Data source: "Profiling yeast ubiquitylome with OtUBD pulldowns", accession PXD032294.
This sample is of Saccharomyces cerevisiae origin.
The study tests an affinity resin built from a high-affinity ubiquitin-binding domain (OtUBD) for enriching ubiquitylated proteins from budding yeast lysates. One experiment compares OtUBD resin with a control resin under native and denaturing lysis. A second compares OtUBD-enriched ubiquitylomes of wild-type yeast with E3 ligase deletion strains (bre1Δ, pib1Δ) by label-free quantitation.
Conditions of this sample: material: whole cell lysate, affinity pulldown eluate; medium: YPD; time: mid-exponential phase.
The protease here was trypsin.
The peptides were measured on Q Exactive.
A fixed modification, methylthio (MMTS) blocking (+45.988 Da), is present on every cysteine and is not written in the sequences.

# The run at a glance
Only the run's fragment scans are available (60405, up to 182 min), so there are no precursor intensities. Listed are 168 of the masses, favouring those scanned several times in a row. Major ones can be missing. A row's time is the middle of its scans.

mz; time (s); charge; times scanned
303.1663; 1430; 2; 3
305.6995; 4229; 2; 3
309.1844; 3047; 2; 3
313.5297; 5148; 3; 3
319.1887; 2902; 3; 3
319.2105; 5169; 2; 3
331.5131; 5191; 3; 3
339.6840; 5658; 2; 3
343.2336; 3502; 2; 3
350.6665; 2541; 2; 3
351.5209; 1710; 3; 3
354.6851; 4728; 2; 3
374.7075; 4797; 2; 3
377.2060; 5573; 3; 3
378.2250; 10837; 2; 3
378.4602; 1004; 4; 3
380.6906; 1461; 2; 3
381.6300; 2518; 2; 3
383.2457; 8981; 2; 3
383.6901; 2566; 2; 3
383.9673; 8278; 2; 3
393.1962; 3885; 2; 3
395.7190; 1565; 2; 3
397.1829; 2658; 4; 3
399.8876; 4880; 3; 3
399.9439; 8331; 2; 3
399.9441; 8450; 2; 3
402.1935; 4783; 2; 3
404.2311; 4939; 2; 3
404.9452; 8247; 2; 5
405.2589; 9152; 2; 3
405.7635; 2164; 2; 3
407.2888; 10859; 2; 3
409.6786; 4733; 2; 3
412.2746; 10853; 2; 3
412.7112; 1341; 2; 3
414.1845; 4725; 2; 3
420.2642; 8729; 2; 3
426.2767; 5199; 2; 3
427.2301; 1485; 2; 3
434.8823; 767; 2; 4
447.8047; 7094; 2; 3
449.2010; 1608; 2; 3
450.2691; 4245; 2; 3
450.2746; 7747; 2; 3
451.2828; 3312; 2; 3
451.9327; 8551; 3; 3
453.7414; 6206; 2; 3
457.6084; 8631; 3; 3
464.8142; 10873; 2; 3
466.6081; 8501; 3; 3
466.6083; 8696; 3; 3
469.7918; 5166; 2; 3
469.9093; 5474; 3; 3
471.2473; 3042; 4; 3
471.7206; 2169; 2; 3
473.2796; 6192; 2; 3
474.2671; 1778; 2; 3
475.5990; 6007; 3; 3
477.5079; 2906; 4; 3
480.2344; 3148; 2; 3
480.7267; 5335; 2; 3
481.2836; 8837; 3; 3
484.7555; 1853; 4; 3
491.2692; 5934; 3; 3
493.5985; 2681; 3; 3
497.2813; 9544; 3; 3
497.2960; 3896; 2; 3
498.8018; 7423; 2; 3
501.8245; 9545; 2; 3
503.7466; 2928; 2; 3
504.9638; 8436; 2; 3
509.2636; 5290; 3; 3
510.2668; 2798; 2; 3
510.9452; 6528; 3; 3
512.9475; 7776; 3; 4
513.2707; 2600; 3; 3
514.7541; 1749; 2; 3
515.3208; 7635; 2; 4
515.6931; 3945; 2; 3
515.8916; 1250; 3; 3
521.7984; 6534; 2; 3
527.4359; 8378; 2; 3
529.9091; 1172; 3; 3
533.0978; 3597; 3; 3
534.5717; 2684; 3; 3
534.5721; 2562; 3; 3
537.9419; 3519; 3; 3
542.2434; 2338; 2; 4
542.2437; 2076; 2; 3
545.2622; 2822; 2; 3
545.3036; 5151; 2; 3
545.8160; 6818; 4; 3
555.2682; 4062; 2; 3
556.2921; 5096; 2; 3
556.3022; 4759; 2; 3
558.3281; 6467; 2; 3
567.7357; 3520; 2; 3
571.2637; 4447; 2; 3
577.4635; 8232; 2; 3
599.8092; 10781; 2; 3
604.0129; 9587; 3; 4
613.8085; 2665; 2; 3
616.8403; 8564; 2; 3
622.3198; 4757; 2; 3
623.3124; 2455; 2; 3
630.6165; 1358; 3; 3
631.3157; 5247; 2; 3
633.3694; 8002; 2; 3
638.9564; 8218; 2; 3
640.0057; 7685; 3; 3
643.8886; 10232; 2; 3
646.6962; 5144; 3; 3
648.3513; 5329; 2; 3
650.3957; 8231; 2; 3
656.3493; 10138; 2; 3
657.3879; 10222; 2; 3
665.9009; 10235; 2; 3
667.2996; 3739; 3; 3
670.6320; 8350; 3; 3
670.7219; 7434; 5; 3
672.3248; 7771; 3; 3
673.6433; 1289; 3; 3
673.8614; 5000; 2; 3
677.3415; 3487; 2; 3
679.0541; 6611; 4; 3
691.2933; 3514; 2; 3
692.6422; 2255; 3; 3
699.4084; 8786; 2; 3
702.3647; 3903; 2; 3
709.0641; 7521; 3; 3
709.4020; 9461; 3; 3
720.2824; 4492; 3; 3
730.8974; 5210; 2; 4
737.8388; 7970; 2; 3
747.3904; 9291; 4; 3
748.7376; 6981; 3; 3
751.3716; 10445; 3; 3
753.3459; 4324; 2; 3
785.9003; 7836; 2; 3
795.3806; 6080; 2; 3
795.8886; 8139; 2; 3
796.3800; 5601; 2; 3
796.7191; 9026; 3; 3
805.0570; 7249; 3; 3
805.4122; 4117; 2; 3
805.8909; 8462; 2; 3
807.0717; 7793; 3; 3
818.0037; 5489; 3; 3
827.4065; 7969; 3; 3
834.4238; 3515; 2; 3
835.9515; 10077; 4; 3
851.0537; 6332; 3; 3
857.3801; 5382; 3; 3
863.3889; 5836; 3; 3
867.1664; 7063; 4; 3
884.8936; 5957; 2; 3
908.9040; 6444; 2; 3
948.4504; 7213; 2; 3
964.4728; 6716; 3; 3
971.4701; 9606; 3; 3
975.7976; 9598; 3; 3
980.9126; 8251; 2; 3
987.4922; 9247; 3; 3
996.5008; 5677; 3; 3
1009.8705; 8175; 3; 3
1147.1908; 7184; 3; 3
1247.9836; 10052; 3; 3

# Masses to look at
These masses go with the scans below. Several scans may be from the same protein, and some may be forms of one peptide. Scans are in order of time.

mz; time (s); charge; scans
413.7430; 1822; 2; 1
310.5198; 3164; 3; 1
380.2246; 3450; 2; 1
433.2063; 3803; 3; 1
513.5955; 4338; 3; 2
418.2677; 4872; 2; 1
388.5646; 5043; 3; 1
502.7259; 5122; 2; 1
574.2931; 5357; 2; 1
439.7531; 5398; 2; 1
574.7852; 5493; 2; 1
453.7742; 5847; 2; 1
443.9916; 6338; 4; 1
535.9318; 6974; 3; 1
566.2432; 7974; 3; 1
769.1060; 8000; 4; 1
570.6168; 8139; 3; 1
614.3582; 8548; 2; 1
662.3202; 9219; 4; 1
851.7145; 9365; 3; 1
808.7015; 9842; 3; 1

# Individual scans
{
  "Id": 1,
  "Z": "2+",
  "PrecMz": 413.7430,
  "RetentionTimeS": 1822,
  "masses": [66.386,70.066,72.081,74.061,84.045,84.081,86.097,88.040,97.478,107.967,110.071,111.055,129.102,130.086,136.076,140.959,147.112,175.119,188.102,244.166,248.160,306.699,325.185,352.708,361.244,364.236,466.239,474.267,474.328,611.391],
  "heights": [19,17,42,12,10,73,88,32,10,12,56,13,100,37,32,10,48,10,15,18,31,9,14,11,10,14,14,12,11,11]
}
Hits:
* NTHLITK	99%
From: Regulator of Ty1 transposition protein 107 (RTT107, P38850)
Fragment assignments: 129.102 -> y1-H2O+ | 86.097 -> imm. L/I | 84.081 -> imm. K-NH3 | 110.071 -> imm. H | 147.112 -> y1+ | 130.086 -> y1-NH3+ | 248.160 -> y2+ | 188.102 -> a2+ | 466.239 -> b4+ | 364.236 -> int. HLI | 74.061 -> imm. T | 474.328 -> y4+ | 611.391 -> y5+ | 361.244 -> y3+

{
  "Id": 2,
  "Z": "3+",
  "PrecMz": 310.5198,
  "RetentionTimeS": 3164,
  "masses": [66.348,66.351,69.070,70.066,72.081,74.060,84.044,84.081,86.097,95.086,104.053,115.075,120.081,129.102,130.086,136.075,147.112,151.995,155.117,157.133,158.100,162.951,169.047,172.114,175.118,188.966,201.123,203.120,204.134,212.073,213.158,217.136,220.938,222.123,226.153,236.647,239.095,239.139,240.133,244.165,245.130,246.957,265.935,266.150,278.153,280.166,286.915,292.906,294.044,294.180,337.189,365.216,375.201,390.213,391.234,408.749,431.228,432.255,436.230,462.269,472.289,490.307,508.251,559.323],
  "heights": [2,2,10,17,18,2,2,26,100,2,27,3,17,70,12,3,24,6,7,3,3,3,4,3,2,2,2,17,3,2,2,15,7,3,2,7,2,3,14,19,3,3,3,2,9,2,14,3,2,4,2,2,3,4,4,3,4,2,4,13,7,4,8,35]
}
Hits:
* IEKPPAFK	80%
* KELAPPFK	15%
Another sequence also explains some of the peaks.
Fragment assignments, taking the likeliest candidate: 86.097 -> imm. L/I | 129.102 -> y1-H2O+ | 559.323 -> y5+ | 84.081 -> imm. K-NH3 | 147.112 -> y1+ | 120.081 -> imm. F | 70.066 -> imm. P | 462.269 -> y4+ | 130.086 -> y1-NH3+ | 294.180 -> y2+ | 280.166 -> y5++ | 365.216 -> y3+ | 84.044 -> imm. E-H2O | 266.150 -> int. PPA | 74.060 -> y1++

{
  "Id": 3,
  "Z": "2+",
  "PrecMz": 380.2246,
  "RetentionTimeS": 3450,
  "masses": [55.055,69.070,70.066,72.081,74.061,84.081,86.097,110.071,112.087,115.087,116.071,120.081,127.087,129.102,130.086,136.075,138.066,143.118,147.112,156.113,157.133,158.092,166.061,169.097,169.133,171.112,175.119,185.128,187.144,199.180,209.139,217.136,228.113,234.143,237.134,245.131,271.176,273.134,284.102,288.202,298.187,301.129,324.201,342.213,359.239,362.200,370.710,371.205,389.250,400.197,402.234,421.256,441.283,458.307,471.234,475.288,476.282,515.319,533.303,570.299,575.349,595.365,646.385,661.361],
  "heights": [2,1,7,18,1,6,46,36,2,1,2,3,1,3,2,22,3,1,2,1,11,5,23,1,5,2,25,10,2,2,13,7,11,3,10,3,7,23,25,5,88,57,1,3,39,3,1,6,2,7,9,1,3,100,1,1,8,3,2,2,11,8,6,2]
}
Hits:
* IMIPASK	90%
From: Alpha-1,2 mannosyltransferase KTR1 (KTR1, P27810)
Fragment assignments: 86.097 -> imm. L/I | 402.234 -> y4+ | 217.136 -> a2+ | 70.066 -> imm. P | 84.081 -> imm. K-NH3 | 129.102 -> y1-H2O+ | 245.131 -> b2+ | 515.319 -> y5+ | 234.143 -> y2+ | 147.112 -> y1+ | 130.086 -> y1-NH3+
Another precursor seems to contribute: LAVSTLR [z=2] - 175.119 -> y1+ | 185.128 -> b2+ | 288.202 -> y2+ | 389.250 -> y3+ | 476.282 -> y4+ | 575.349 -> y5+ | 646.385 -> y6+

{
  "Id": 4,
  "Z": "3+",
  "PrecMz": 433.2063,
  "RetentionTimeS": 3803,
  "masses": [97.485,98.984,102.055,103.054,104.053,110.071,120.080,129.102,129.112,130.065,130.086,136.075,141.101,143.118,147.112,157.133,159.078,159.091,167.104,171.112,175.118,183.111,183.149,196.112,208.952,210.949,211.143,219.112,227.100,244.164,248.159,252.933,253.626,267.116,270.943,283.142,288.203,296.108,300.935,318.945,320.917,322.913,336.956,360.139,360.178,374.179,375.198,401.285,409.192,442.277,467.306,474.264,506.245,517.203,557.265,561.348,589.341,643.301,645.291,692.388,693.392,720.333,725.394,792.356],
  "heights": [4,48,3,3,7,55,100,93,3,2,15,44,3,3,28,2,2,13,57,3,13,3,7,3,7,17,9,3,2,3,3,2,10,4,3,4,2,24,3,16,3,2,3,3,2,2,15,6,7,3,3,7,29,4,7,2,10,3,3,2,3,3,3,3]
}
Hits:
* FKDTYHPICK	98%
From: Leucine aminopeptidase 2 (LAP2, Q10740)
Fragment assignments: 120.080 -> imm. F | 129.102 -> y1-H2O+ | 110.071 -> imm. H | 136.075 -> imm. Y | 506.245 -> y4+ | 147.112 -> y1+ | 296.108 -> y2+ | 130.086 -> y1-NH3+ | 253.626 -> y4++ | 211.143 -> int. PI | 409.192 -> y3+ | 183.149 -> int. PI-CO | 517.203 -> int. DTYH | 360.139 -> int. PIC | 643.301 -> y5+

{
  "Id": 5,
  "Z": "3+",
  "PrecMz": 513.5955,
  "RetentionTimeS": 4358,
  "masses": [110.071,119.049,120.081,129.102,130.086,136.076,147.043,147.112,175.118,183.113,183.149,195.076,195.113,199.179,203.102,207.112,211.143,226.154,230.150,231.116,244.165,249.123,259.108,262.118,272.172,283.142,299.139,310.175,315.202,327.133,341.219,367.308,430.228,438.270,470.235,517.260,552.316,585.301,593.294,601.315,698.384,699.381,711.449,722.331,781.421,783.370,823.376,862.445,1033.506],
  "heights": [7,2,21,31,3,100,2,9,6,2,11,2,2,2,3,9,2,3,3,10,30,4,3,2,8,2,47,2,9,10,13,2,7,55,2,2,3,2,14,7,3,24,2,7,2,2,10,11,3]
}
Hits:
* EFTKPITEYDAPK	99%
From: Regulator of Ty1 transposition protein 107 (RTT107, P38850)
Fragment assignments: 136.076 -> imm. Y | 129.102 -> y1-H2O+ | 244.165 -> y2+ | 120.081 -> imm. F | 593.294 -> y5+ | 183.149 -> int. PI-CO | 823.376 -> y7+ | 315.202 -> y3+ | 147.112 -> y1+ | 722.331 -> y6+ | 430.228 -> y4+ | 249.123 -> a2+ | 698.384 -> b6-H2O+ | 230.150 -> int. TK | 130.086 -> y1-NH3+ | 1033.506 -> y9+ | 226.154 -> y2-H2O+ | 259.108 -> b2-H2O+ | 585.301 -> b5-H2O+ | 211.143 -> int. PI | 517.260 -> y9++

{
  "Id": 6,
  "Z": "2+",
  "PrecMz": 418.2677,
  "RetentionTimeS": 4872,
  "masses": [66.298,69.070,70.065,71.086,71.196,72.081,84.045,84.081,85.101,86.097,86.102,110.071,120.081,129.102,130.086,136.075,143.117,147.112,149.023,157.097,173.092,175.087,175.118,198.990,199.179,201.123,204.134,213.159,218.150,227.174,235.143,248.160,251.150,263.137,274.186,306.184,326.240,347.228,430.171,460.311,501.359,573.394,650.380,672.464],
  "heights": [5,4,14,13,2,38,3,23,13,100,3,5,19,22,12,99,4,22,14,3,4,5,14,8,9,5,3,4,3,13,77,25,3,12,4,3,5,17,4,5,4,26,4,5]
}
Hits:
* YVLIVTK	99%
From: Regulator of Ty1 transposition protein 107 (RTT107, P38850)
Fragment assignments: 86.097 -> imm. L/I | 136.075 -> imm. Y | 235.143 -> a2+ | 72.081 -> imm. V | 573.394 -> y5+ | 248.160 -> y2+ | 84.081 -> imm. K-NH3 | 129.102 -> y1-H2O+ | 147.112 -> y1+ | 347.228 -> y3+ | 227.174 -> int. LI | 130.086 -> y1-NH3+ | 263.137 -> b2+ | 199.179 -> int. LI-CO | 460.311 -> y4+ | 326.240 -> int. VLI | 201.123 -> int. VT | 672.464 -> y6+ | 213.159 -> int. VL

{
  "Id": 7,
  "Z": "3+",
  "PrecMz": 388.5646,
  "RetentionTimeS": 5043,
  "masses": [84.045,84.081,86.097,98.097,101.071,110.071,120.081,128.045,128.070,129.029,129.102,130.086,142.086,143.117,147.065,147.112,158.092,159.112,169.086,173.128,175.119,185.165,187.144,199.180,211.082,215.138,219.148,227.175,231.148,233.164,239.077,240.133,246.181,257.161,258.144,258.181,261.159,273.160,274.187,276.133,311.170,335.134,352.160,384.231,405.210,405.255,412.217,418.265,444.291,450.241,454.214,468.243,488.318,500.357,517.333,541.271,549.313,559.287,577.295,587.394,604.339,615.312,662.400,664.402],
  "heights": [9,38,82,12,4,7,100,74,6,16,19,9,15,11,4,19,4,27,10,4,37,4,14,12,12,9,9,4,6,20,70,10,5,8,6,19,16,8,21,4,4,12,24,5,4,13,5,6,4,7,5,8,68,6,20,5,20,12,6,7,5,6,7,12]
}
Hits:
* EKATFVTLVR	99%
From: Alpha-1,2 mannosyltransferase KTR1 (KTR1, P27810)
Fragment assignments: 120.081 -> imm. F | 86.097 -> imm. L/I | 488.318 -> y4+ | 84.081 -> imm. K-NH3 | 175.119 -> y1+ | 274.187 -> y2+ | 559.287 -> b5-H2O+ | 240.133 -> b2-H2O+ | 84.045 -> imm. E-H2O | 257.161 -> y2-NH3+ | 258.144 -> b2+ | 577.295 -> b5+ | 412.217 -> b4-H2O+ | 158.092 -> y1-NH3+ | 311.170 -> b3-H2O+

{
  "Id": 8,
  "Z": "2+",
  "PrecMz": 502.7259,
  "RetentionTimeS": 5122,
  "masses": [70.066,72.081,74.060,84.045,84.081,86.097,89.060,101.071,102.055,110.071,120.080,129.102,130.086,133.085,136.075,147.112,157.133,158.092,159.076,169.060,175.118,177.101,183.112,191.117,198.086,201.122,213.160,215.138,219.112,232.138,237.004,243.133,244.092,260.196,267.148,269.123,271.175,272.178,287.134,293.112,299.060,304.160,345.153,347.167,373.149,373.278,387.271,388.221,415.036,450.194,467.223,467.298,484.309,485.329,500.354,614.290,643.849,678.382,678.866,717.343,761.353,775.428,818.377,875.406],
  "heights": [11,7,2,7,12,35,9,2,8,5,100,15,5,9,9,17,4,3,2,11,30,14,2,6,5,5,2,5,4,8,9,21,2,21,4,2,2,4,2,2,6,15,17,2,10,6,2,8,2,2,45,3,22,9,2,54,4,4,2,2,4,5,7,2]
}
Hits:
* EGGFFYER	99%
From: Alpha-1,2 mannosyltransferase KTR1 (KTR1, P27810)
Fragment assignments: 120.080 -> imm. F | 614.290 -> y4+ | 467.223 -> y3+ | 175.118 -> y1+ | 304.160 -> y2+ | 169.060 -> b2-H2O+ | 373.149 -> b4-H2O+ | 136.075 -> imm. Y | 102.055 -> a1+ | 818.377 -> y6+ | 84.045 -> imm. E-H2O | 761.353 -> y5+ | 158.092 -> y1-NH3+ | 875.406 -> y7+ | 244.092 -> b3+ | 287.134 -> y2-NH3+ | 293.112 -> int. YE | 159.076 -> a2+ | 450.194 -> y3-NH3+

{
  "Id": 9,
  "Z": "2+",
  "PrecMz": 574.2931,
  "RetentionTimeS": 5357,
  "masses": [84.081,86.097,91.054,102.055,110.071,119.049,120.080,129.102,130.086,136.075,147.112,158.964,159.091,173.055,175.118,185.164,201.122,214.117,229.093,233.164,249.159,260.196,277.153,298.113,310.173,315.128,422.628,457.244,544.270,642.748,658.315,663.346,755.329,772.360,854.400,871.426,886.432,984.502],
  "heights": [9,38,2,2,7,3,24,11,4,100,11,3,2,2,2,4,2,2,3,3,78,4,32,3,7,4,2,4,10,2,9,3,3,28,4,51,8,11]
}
Hits:
* YLVNNSFYK	99%
From: Dolichyl-diphosphooligosaccharide--protein glycosyltransferase subunit STT3 (STT3, P39007)
Fragment assignments: 136.075 -> imm. Y | 249.159 -> a2+ | 871.426 -> y7+ | 86.097 -> imm. L/I | 277.153 -> b2+ | 772.360 -> y6+ | 120.080 -> imm. F | 984.502 -> y8+ | 129.102 -> y1-H2O+ | 147.112 -> y1+ | 544.270 -> y4+ | 84.081 -> imm. K-NH3 | 658.315 -> y5+ | 310.173 -> y2+ | 457.244 -> y3+ | 130.086 -> y1-NH3+ | 854.400 -> y7-NH3+ | 229.093 -> int. NN | 755.329 -> y6-NH3+ | 214.117 -> int. VN

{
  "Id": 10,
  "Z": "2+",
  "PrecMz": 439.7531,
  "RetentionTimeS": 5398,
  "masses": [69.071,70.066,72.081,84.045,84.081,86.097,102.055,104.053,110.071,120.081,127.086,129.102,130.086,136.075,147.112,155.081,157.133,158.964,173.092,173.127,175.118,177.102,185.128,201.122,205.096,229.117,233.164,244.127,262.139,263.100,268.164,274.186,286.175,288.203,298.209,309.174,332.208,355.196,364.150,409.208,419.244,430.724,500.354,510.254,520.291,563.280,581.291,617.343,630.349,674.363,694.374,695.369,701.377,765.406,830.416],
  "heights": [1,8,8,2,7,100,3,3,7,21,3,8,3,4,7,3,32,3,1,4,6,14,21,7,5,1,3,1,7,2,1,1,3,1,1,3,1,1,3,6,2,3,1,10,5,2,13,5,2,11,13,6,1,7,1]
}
Hits:
* LALATFDK	99%
From: Leucine aminopeptidase 2 (LAP2, Q10740)
Fragment assignments: 86.097 -> imm. L/I | 157.133 -> a2+ | 185.128 -> b2+ | 120.081 -> imm. F | 694.374 -> y6+ | 581.291 -> y5+ | 510.254 -> y4+ | 129.102 -> y1-H2O+ | 765.406 -> y7+ | 147.112 -> y1+ | 84.081 -> imm. K-NH3 | 262.139 -> y2+ | 409.208 -> y3+ | 130.086 -> y1-NH3+ | 364.150 -> int. TFD | 286.175 -> int. LAT | 155.081 -> int. AT-H2O | 263.100 -> int. FD | 563.280 -> y5-H2O+ | 173.092 -> int. AT | 244.127 -> y2-H2O+ | 298.209 -> b3+ | 268.164 -> int. LAT-H2O

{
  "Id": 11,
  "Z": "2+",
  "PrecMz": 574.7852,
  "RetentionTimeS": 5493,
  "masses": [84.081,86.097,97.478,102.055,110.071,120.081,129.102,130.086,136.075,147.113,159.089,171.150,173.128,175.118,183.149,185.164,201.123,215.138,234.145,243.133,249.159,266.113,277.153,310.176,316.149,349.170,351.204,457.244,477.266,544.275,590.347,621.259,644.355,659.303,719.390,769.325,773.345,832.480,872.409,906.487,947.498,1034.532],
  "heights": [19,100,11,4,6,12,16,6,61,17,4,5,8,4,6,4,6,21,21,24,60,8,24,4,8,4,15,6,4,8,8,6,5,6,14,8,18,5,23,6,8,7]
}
Against scan 9, the neutral mass is about 0.98 Da heavier. Recurring here: scan 9's b2+, y1+, y2+, y3+ and y4+. Moved by the same mass: scan 9's y5+ to 659.303, y6+ to 773.345, y7+ to 872.409.
Hits:
* YLVNN(+0.98)SFYK	95%
From: Dolichyl-diphosphooligosaccharide--protein glycosyltransferase subunit STT3 (STT3, P39007)
Fragment assignments: 86.097 -> imm. L/I | 136.075 -> imm. Y | 249.159 -> a2+ | 277.153 -> b2+ | 872.409 -> y7+ | 84.081 -> imm. K-NH3 | 773.345 -> y6+ | 147.113 -> y1+ | 129.102 -> y1-H2O+ | 120.081 -> imm. F | 544.275 -> y4+ | 457.244 -> y3+ | 659.303 -> y5+ | 130.086 -> y1-NH3+ | 310.176 -> y2+

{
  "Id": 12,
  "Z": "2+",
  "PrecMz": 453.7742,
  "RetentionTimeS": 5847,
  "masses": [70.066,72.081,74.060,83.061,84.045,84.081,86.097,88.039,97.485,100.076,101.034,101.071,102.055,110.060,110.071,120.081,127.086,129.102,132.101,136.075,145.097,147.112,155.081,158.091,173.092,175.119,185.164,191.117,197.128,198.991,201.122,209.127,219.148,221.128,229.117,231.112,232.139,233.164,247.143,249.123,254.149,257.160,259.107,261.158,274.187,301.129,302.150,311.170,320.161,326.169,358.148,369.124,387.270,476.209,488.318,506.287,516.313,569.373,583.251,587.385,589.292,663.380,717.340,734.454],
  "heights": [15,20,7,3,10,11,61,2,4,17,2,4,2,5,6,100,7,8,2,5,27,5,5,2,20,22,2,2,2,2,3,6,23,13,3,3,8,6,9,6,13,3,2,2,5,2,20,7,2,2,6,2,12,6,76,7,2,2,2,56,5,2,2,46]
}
Relative to scan 7, this peptide measures about 257.14 Da lighter. Shared peaks include that scan's y1+, y2+ and y4+. Moved by the same mass: that scan's b5+ to 320.161 (b3+ here).
Hits:
* ATFVTLVR	99%
From: Alpha-1,2 mannosyltransferase KTR1 (KTR1, P27810)
Fragment assignments: 120.081 -> imm. F | 488.318 -> y4+ | 86.097 -> imm. L/I | 587.385 -> y5+ | 734.454 -> y6+ | 145.097 -> a2+ | 219.148 -> int. FV-CO | 175.119 -> y1+ | 173.092 -> b2+ | 302.150 -> b3-H2O+ | 72.081 -> imm. V | 221.128 -> int. TF-CO | 387.270 -> y3+ | 247.143 -> int. FV | 74.060 -> imm. T | 249.123 -> int. TF | 274.187 -> y2+ | 155.081 -> b2-H2O+ | 231.112 -> int. TF-H2O | 201.122 -> int. VT | 257.160 -> y2-NH3+ | 320.161 -> b3+ | 569.373 -> y5-H2O+ | 158.091 -> y1-NH3+

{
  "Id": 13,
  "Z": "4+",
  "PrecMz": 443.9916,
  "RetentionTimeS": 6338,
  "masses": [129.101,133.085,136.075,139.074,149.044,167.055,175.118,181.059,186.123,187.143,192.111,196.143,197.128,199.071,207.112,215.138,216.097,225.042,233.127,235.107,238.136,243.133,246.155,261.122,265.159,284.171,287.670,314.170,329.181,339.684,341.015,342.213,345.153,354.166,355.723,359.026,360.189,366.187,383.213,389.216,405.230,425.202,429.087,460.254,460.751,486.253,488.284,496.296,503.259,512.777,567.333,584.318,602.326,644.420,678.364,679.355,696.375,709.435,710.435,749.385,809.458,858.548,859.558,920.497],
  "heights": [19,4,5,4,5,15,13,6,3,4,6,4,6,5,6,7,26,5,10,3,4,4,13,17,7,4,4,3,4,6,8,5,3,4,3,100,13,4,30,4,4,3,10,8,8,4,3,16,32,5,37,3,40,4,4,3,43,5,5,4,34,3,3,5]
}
Hits:
* GGKPYVFSQLEAIHAR	99%
From: Leucine aminopeptidase 2 (LAP2, Q10740)
Fragment assignments: 696.375 -> y6+ | 602.326 -> b6+ | 567.333 -> y5+ | 809.458 -> y7+ | 503.259 -> b5+ | 383.213 -> y3+ | 216.097 -> int. SQ | 261.122 -> int. PY | 496.296 -> y4+ | 246.155 -> y2+ | 360.189 -> int. PYV | 175.118 -> y1+ | 233.127 -> int. PY-CO | 460.751 -> y8-NH3++ | 460.254 -> y8-H2O++ | 215.138 -> int. LE-CO | 192.111 -> y3++ | 339.684 -> y6-H2O++ | 207.112 -> int. FS-CO | 136.075 -> imm. Y | 512.777 -> y9++ | 920.497 -> y8-NH3+ | 243.133 -> int. LE | 405.230 -> y7++ | 329.181 -> int. SQL | 284.171 -> y5++ | 366.187 -> y3-NH3+ | 678.364 -> y6-H2O+ | 389.216 -> int. KPY | 186.123 -> int. GK | 314.170 -> int. LEA | 235.107 -> int. FS | 488.284 -> int. KPYV | 679.355 -> y6-NH3+ | 584.318 -> b6-H2O+

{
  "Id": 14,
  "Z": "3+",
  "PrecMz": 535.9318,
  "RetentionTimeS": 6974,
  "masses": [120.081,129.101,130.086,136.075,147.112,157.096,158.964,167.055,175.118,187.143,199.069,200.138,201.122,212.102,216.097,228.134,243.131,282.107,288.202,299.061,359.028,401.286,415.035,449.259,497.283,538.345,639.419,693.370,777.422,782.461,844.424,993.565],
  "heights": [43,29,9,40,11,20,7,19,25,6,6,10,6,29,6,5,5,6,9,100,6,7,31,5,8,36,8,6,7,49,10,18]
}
Hits:
* TNM(+15.99)YSPNPFHLLR	99%
From: Regulator of Ty1 transposition protein 107 (RTT107, P38850)
Fragment assignments: 782.461 -> y6+ | 120.081 -> imm. F | 136.075 -> imm. Y | 538.345 -> y4+ | 212.102 -> int. PN | 175.118 -> y1+ | 993.565 -> y8+ | 288.202 -> y2+ | 497.283 -> y8++ | 401.286 -> y3+ | 199.069 -> b2-NH3+ | 216.097 -> b2+

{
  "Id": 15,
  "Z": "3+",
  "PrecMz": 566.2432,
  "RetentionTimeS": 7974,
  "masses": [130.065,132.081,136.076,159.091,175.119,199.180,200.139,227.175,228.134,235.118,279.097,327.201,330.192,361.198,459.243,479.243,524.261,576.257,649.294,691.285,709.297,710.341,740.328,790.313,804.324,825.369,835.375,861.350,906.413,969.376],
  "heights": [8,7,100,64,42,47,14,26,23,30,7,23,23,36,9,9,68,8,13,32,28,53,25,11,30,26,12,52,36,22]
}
Hits:
* HPLMDDYDWYWR	99%
From: Alpha-1,2 mannosyltransferase KTR1 (KTR1, P27810)
Fragment assignments: 136.076 -> imm. Y | 524.261 -> y3+ | 159.091 -> imm. W | 710.341 -> y4+ | 175.119 -> y1+ | 361.198 -> y2+ | 691.285 -> b6-H2O+ | 235.118 -> b2+ | 709.297 -> b6+ | 825.369 -> y5+ | 330.192 -> b3-H2O+ | 969.376 -> b8-H2O+ | 479.243 -> b4+ | 576.257 -> b5-H2O+ | 279.097 -> int. DY

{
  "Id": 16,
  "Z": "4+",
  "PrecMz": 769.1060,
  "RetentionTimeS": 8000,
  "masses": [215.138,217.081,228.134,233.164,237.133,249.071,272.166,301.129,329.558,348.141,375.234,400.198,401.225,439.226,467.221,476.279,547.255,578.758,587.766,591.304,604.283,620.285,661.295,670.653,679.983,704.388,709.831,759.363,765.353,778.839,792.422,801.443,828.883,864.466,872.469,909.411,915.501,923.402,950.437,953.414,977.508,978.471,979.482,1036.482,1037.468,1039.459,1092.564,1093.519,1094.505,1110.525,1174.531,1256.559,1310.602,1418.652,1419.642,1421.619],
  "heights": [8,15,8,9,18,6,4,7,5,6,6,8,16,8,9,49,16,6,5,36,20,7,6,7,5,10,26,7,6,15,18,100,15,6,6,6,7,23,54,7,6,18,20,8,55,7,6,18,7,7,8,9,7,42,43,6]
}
Hits:
* SEIHHFGDIGYYHVPFHSCPIDTSIR	99%
From: Alpha-1,2 mannosyltransferase KTR1 (KTR1, P27810)
Fragment assignments: 801.443 -> y7+ | 1037.468 -> y9+ | 950.437 -> y8+ | 476.279 -> y4+ | 1419.642 -> b12+ | 1418.652 -> y12+ | 591.304 -> y5+ | 709.831 -> y12++ | 923.402 -> b8+ | 604.283 -> b5+ | 1093.519 -> b10+ | 237.133 -> int. HV | 401.225 -> y7++ | 547.255 -> b10++ | 217.081 -> b2+ | 778.839 -> b13++ | 704.388 -> y6+ | 467.221 -> b4+ | 1256.559 -> b11+ | 1036.482 -> b9+ | 1174.531 -> y10+ | 400.198 -> int. YHV | 439.226 -> a4+ | 301.129 -> int. YH | 759.363 -> y13++ | 375.234 -> y3+ | 661.295 -> y11++ | 909.411 -> y15++ | 578.758 -> y10-H2O++ | 679.983 -> y17+++ | 587.766 -> y10++

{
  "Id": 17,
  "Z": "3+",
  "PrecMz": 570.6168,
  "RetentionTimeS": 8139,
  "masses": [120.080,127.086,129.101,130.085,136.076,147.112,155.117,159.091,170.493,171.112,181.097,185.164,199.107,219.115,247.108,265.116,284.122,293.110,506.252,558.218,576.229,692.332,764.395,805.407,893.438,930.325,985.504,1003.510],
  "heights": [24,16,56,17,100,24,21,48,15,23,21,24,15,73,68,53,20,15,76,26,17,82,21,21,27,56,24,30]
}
Hits:
* EYEATIPTLWETTR	90%
From: Alpha-1,2 mannosyltransferase KTR1 (KTR1, P27810)
Fragment assignments: 136.076 -> imm. Y | 692.332 -> y5+ | 506.252 -> y4+ | 265.116 -> a2+ | 159.091 -> imm. W | 1003.510 -> y8+ | 985.504 -> y8-H2O+ | 171.112 -> int. PT-CO | 181.097 -> int. PT-H2O | 805.407 -> y6+ | 576.229 -> b5-H2O+ | 199.107 -> int. PT | 293.110 -> b2+

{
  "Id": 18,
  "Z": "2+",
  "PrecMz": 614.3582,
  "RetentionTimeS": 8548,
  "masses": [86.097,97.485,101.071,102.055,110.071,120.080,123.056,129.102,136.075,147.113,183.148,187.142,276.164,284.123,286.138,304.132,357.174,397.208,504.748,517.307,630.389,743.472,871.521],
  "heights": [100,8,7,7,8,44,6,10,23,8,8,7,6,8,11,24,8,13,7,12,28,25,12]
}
Hits:
* GDLAQILQLTR	99%
From: Aldehyde dehydrogenase [NAD(P)+] 1 (ALD2, P47771)
Fragment assignments: 86.097 -> imm. L/I | 630.389 -> y5+ | 743.472 -> y6+ | 871.521 -> y7+ | 517.307 -> y4+ | 286.138 -> b3+ | 357.174 -> b4+ | 101.071 -> imm. Q | 276.164 -> y2+

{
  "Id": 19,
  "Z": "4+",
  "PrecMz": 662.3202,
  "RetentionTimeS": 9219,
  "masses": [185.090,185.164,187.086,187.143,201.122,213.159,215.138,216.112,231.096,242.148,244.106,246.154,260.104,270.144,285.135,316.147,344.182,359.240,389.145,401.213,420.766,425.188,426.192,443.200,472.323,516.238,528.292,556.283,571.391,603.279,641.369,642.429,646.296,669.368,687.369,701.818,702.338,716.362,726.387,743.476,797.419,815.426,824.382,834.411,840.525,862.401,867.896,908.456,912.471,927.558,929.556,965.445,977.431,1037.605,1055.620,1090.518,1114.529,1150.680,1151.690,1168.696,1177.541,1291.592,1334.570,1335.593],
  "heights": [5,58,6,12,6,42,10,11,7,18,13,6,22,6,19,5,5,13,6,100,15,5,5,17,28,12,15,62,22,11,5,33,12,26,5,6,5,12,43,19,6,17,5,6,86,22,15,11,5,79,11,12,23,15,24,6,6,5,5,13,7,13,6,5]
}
Hits:
* HFSALIGWSDLQNSIDSMKDPER	99%
From: Leucine aminopeptidase 2 (LAP2, Q10740)
Fragment assignments: 401.213 -> y3+ | 556.283 -> b5+ | 726.387 -> b7+ | 669.368 -> b6+ | 977.431 -> y8+ | 862.401 -> y7+ | 285.135 -> b2+ | 443.200 -> b4+ | 867.896 -> y15++ | 528.292 -> a5+ | 1291.592 -> y11+ | 646.296 -> y11++ | 516.238 -> y4+ | 1177.541 -> y10+ | 389.145 -> int. WSD | 1114.529 -> b10+ | 1090.518 -> y9+ | 701.818 -> y12-NH3++ | 912.471 -> b8+ | 316.147 -> int. SDL | 824.382 -> y14++ | 641.369 -> a6+ | 425.188 -> b4-H2O+

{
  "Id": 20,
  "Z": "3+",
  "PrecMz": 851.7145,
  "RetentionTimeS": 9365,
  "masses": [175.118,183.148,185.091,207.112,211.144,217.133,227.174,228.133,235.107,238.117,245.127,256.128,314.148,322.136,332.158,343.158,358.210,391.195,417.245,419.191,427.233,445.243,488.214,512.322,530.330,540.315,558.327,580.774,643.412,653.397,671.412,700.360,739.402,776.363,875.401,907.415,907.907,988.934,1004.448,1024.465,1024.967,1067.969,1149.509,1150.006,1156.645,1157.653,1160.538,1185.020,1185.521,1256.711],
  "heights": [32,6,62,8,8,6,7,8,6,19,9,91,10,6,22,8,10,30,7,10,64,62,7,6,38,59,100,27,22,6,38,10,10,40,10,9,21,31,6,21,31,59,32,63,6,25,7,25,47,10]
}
Hits:
* SPAYSAYFDYLDREGGFFYER	99%
From: Alpha-1,2 mannosyltransferase KTR1 (KTR1, P27810)
Fragment assignments: 256.128 -> b3+ | 1150.006 -> y18++ M+1 | 185.091 -> b2+ | 1067.969 -> y17++ | 1185.521 -> y19++ M+1 | 776.363 -> y12++ | 1149.509 -> y18++ | 175.118 -> y1+ | 1024.967 -> y16++ M+1 | 988.934 -> y15++ | 391.195 -> a4+ | 580.774 -> y9++ | 1185.020 -> y19++ | 332.158 -> int. PAY | 1024.465 -> y16++ | 238.117 -> b3-H2O+ | 875.401 -> y7+ | 419.191 -> b4+ | 907.415 -> y14++ | 228.133 -> a3+ | 1160.538 -> y9+ | 488.214 -> b5-H2O+ | 1004.448 -> y8+ | 322.136 -> int. AYS

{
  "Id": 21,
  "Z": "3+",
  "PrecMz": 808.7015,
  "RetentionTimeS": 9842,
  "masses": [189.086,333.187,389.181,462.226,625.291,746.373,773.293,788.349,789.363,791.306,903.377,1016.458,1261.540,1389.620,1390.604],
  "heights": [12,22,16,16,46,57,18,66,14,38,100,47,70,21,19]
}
Hits:
* TSICDATALIQGGMLDYYEGTR	90%
From: Mannan endo-1,6-alpha-mannosidase DFG5 (DFG5, Q05031)
Fragment assignments: 903.377 -> y7+ | 1261.540 -> y11+ | 788.349 -> y6+ | 1016.458 -> y8+ | 625.291 -> y5+ | 791.306 -> b8-H2O+ | 333.187 -> y3+ | 1390.604 -> b14-H2O+ | 462.226 -> y4+ | 189.086 -> b2+

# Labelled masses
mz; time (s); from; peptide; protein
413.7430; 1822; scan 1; NTHLITK; RTT107
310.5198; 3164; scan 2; IEKPPAFK (uncertain); -
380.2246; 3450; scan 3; IMIPASK; KTR1
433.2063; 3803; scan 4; FKDTYHPICK; LAP2
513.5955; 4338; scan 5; EFTKPITEYDAPK; RTT107
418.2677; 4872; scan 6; YVLIVTK; RTT107
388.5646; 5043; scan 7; EKATFVTLVR; KTR1
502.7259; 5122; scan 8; EGGFFYER; KTR1
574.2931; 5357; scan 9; YLVNNSFYK; STT3
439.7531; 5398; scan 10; LALATFDK; LAP2
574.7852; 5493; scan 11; YLVNN(+0.98)SFYK; STT3
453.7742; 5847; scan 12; ATFVTLVR; KTR1
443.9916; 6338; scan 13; GGKPYVFSQLEAIHAR; LAP2
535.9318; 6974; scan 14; TNM(+15.99)YSPNPFHLLR; RTT107
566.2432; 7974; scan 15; HPLMDDYDWYWR; KTR1
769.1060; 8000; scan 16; SEIHHFGDIGYYHVPFHSCPIDTSIR; KTR1
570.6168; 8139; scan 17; EYEATIPTLWETTR; KTR1
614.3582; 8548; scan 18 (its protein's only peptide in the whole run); GDLAQILQLTR; ALD2 (rests on one peptide)
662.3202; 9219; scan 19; HFSALIGWSDLQNSIDSMKDPER; LAP2
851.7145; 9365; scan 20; SPAYSAYFDYLDREGGFFYER; KTR1
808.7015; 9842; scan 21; TSICDATALIQGGMLDYYEGTR; DFG5

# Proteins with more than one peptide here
- Scans 1, 5, 6 and 14: 4 peptides of Regulator of Ty1 transposition protein 107 (RTT107, P38850). These scans cover residues 111-123, 414-420, 613-625 and 1012-1018 of its 1070 residues.
- Scans 3, 7, 8, 12, 15, 16, 17 and 20: 8 peptides of Alpha-1,2 mannosyltransferase KTR1 (KTR1, P27810). These scans cover residues 4-10, 71-80, 185-196, 230-243, 289-309 and 327-352 of its 393 residues.
- Scans 4, 10, 13 and 19: 4 peptides of Leucine aminopeptidase 2 (LAP2, Q10740). These scans cover residues 176-191, 384-406 and 645-662 of its 671 residues.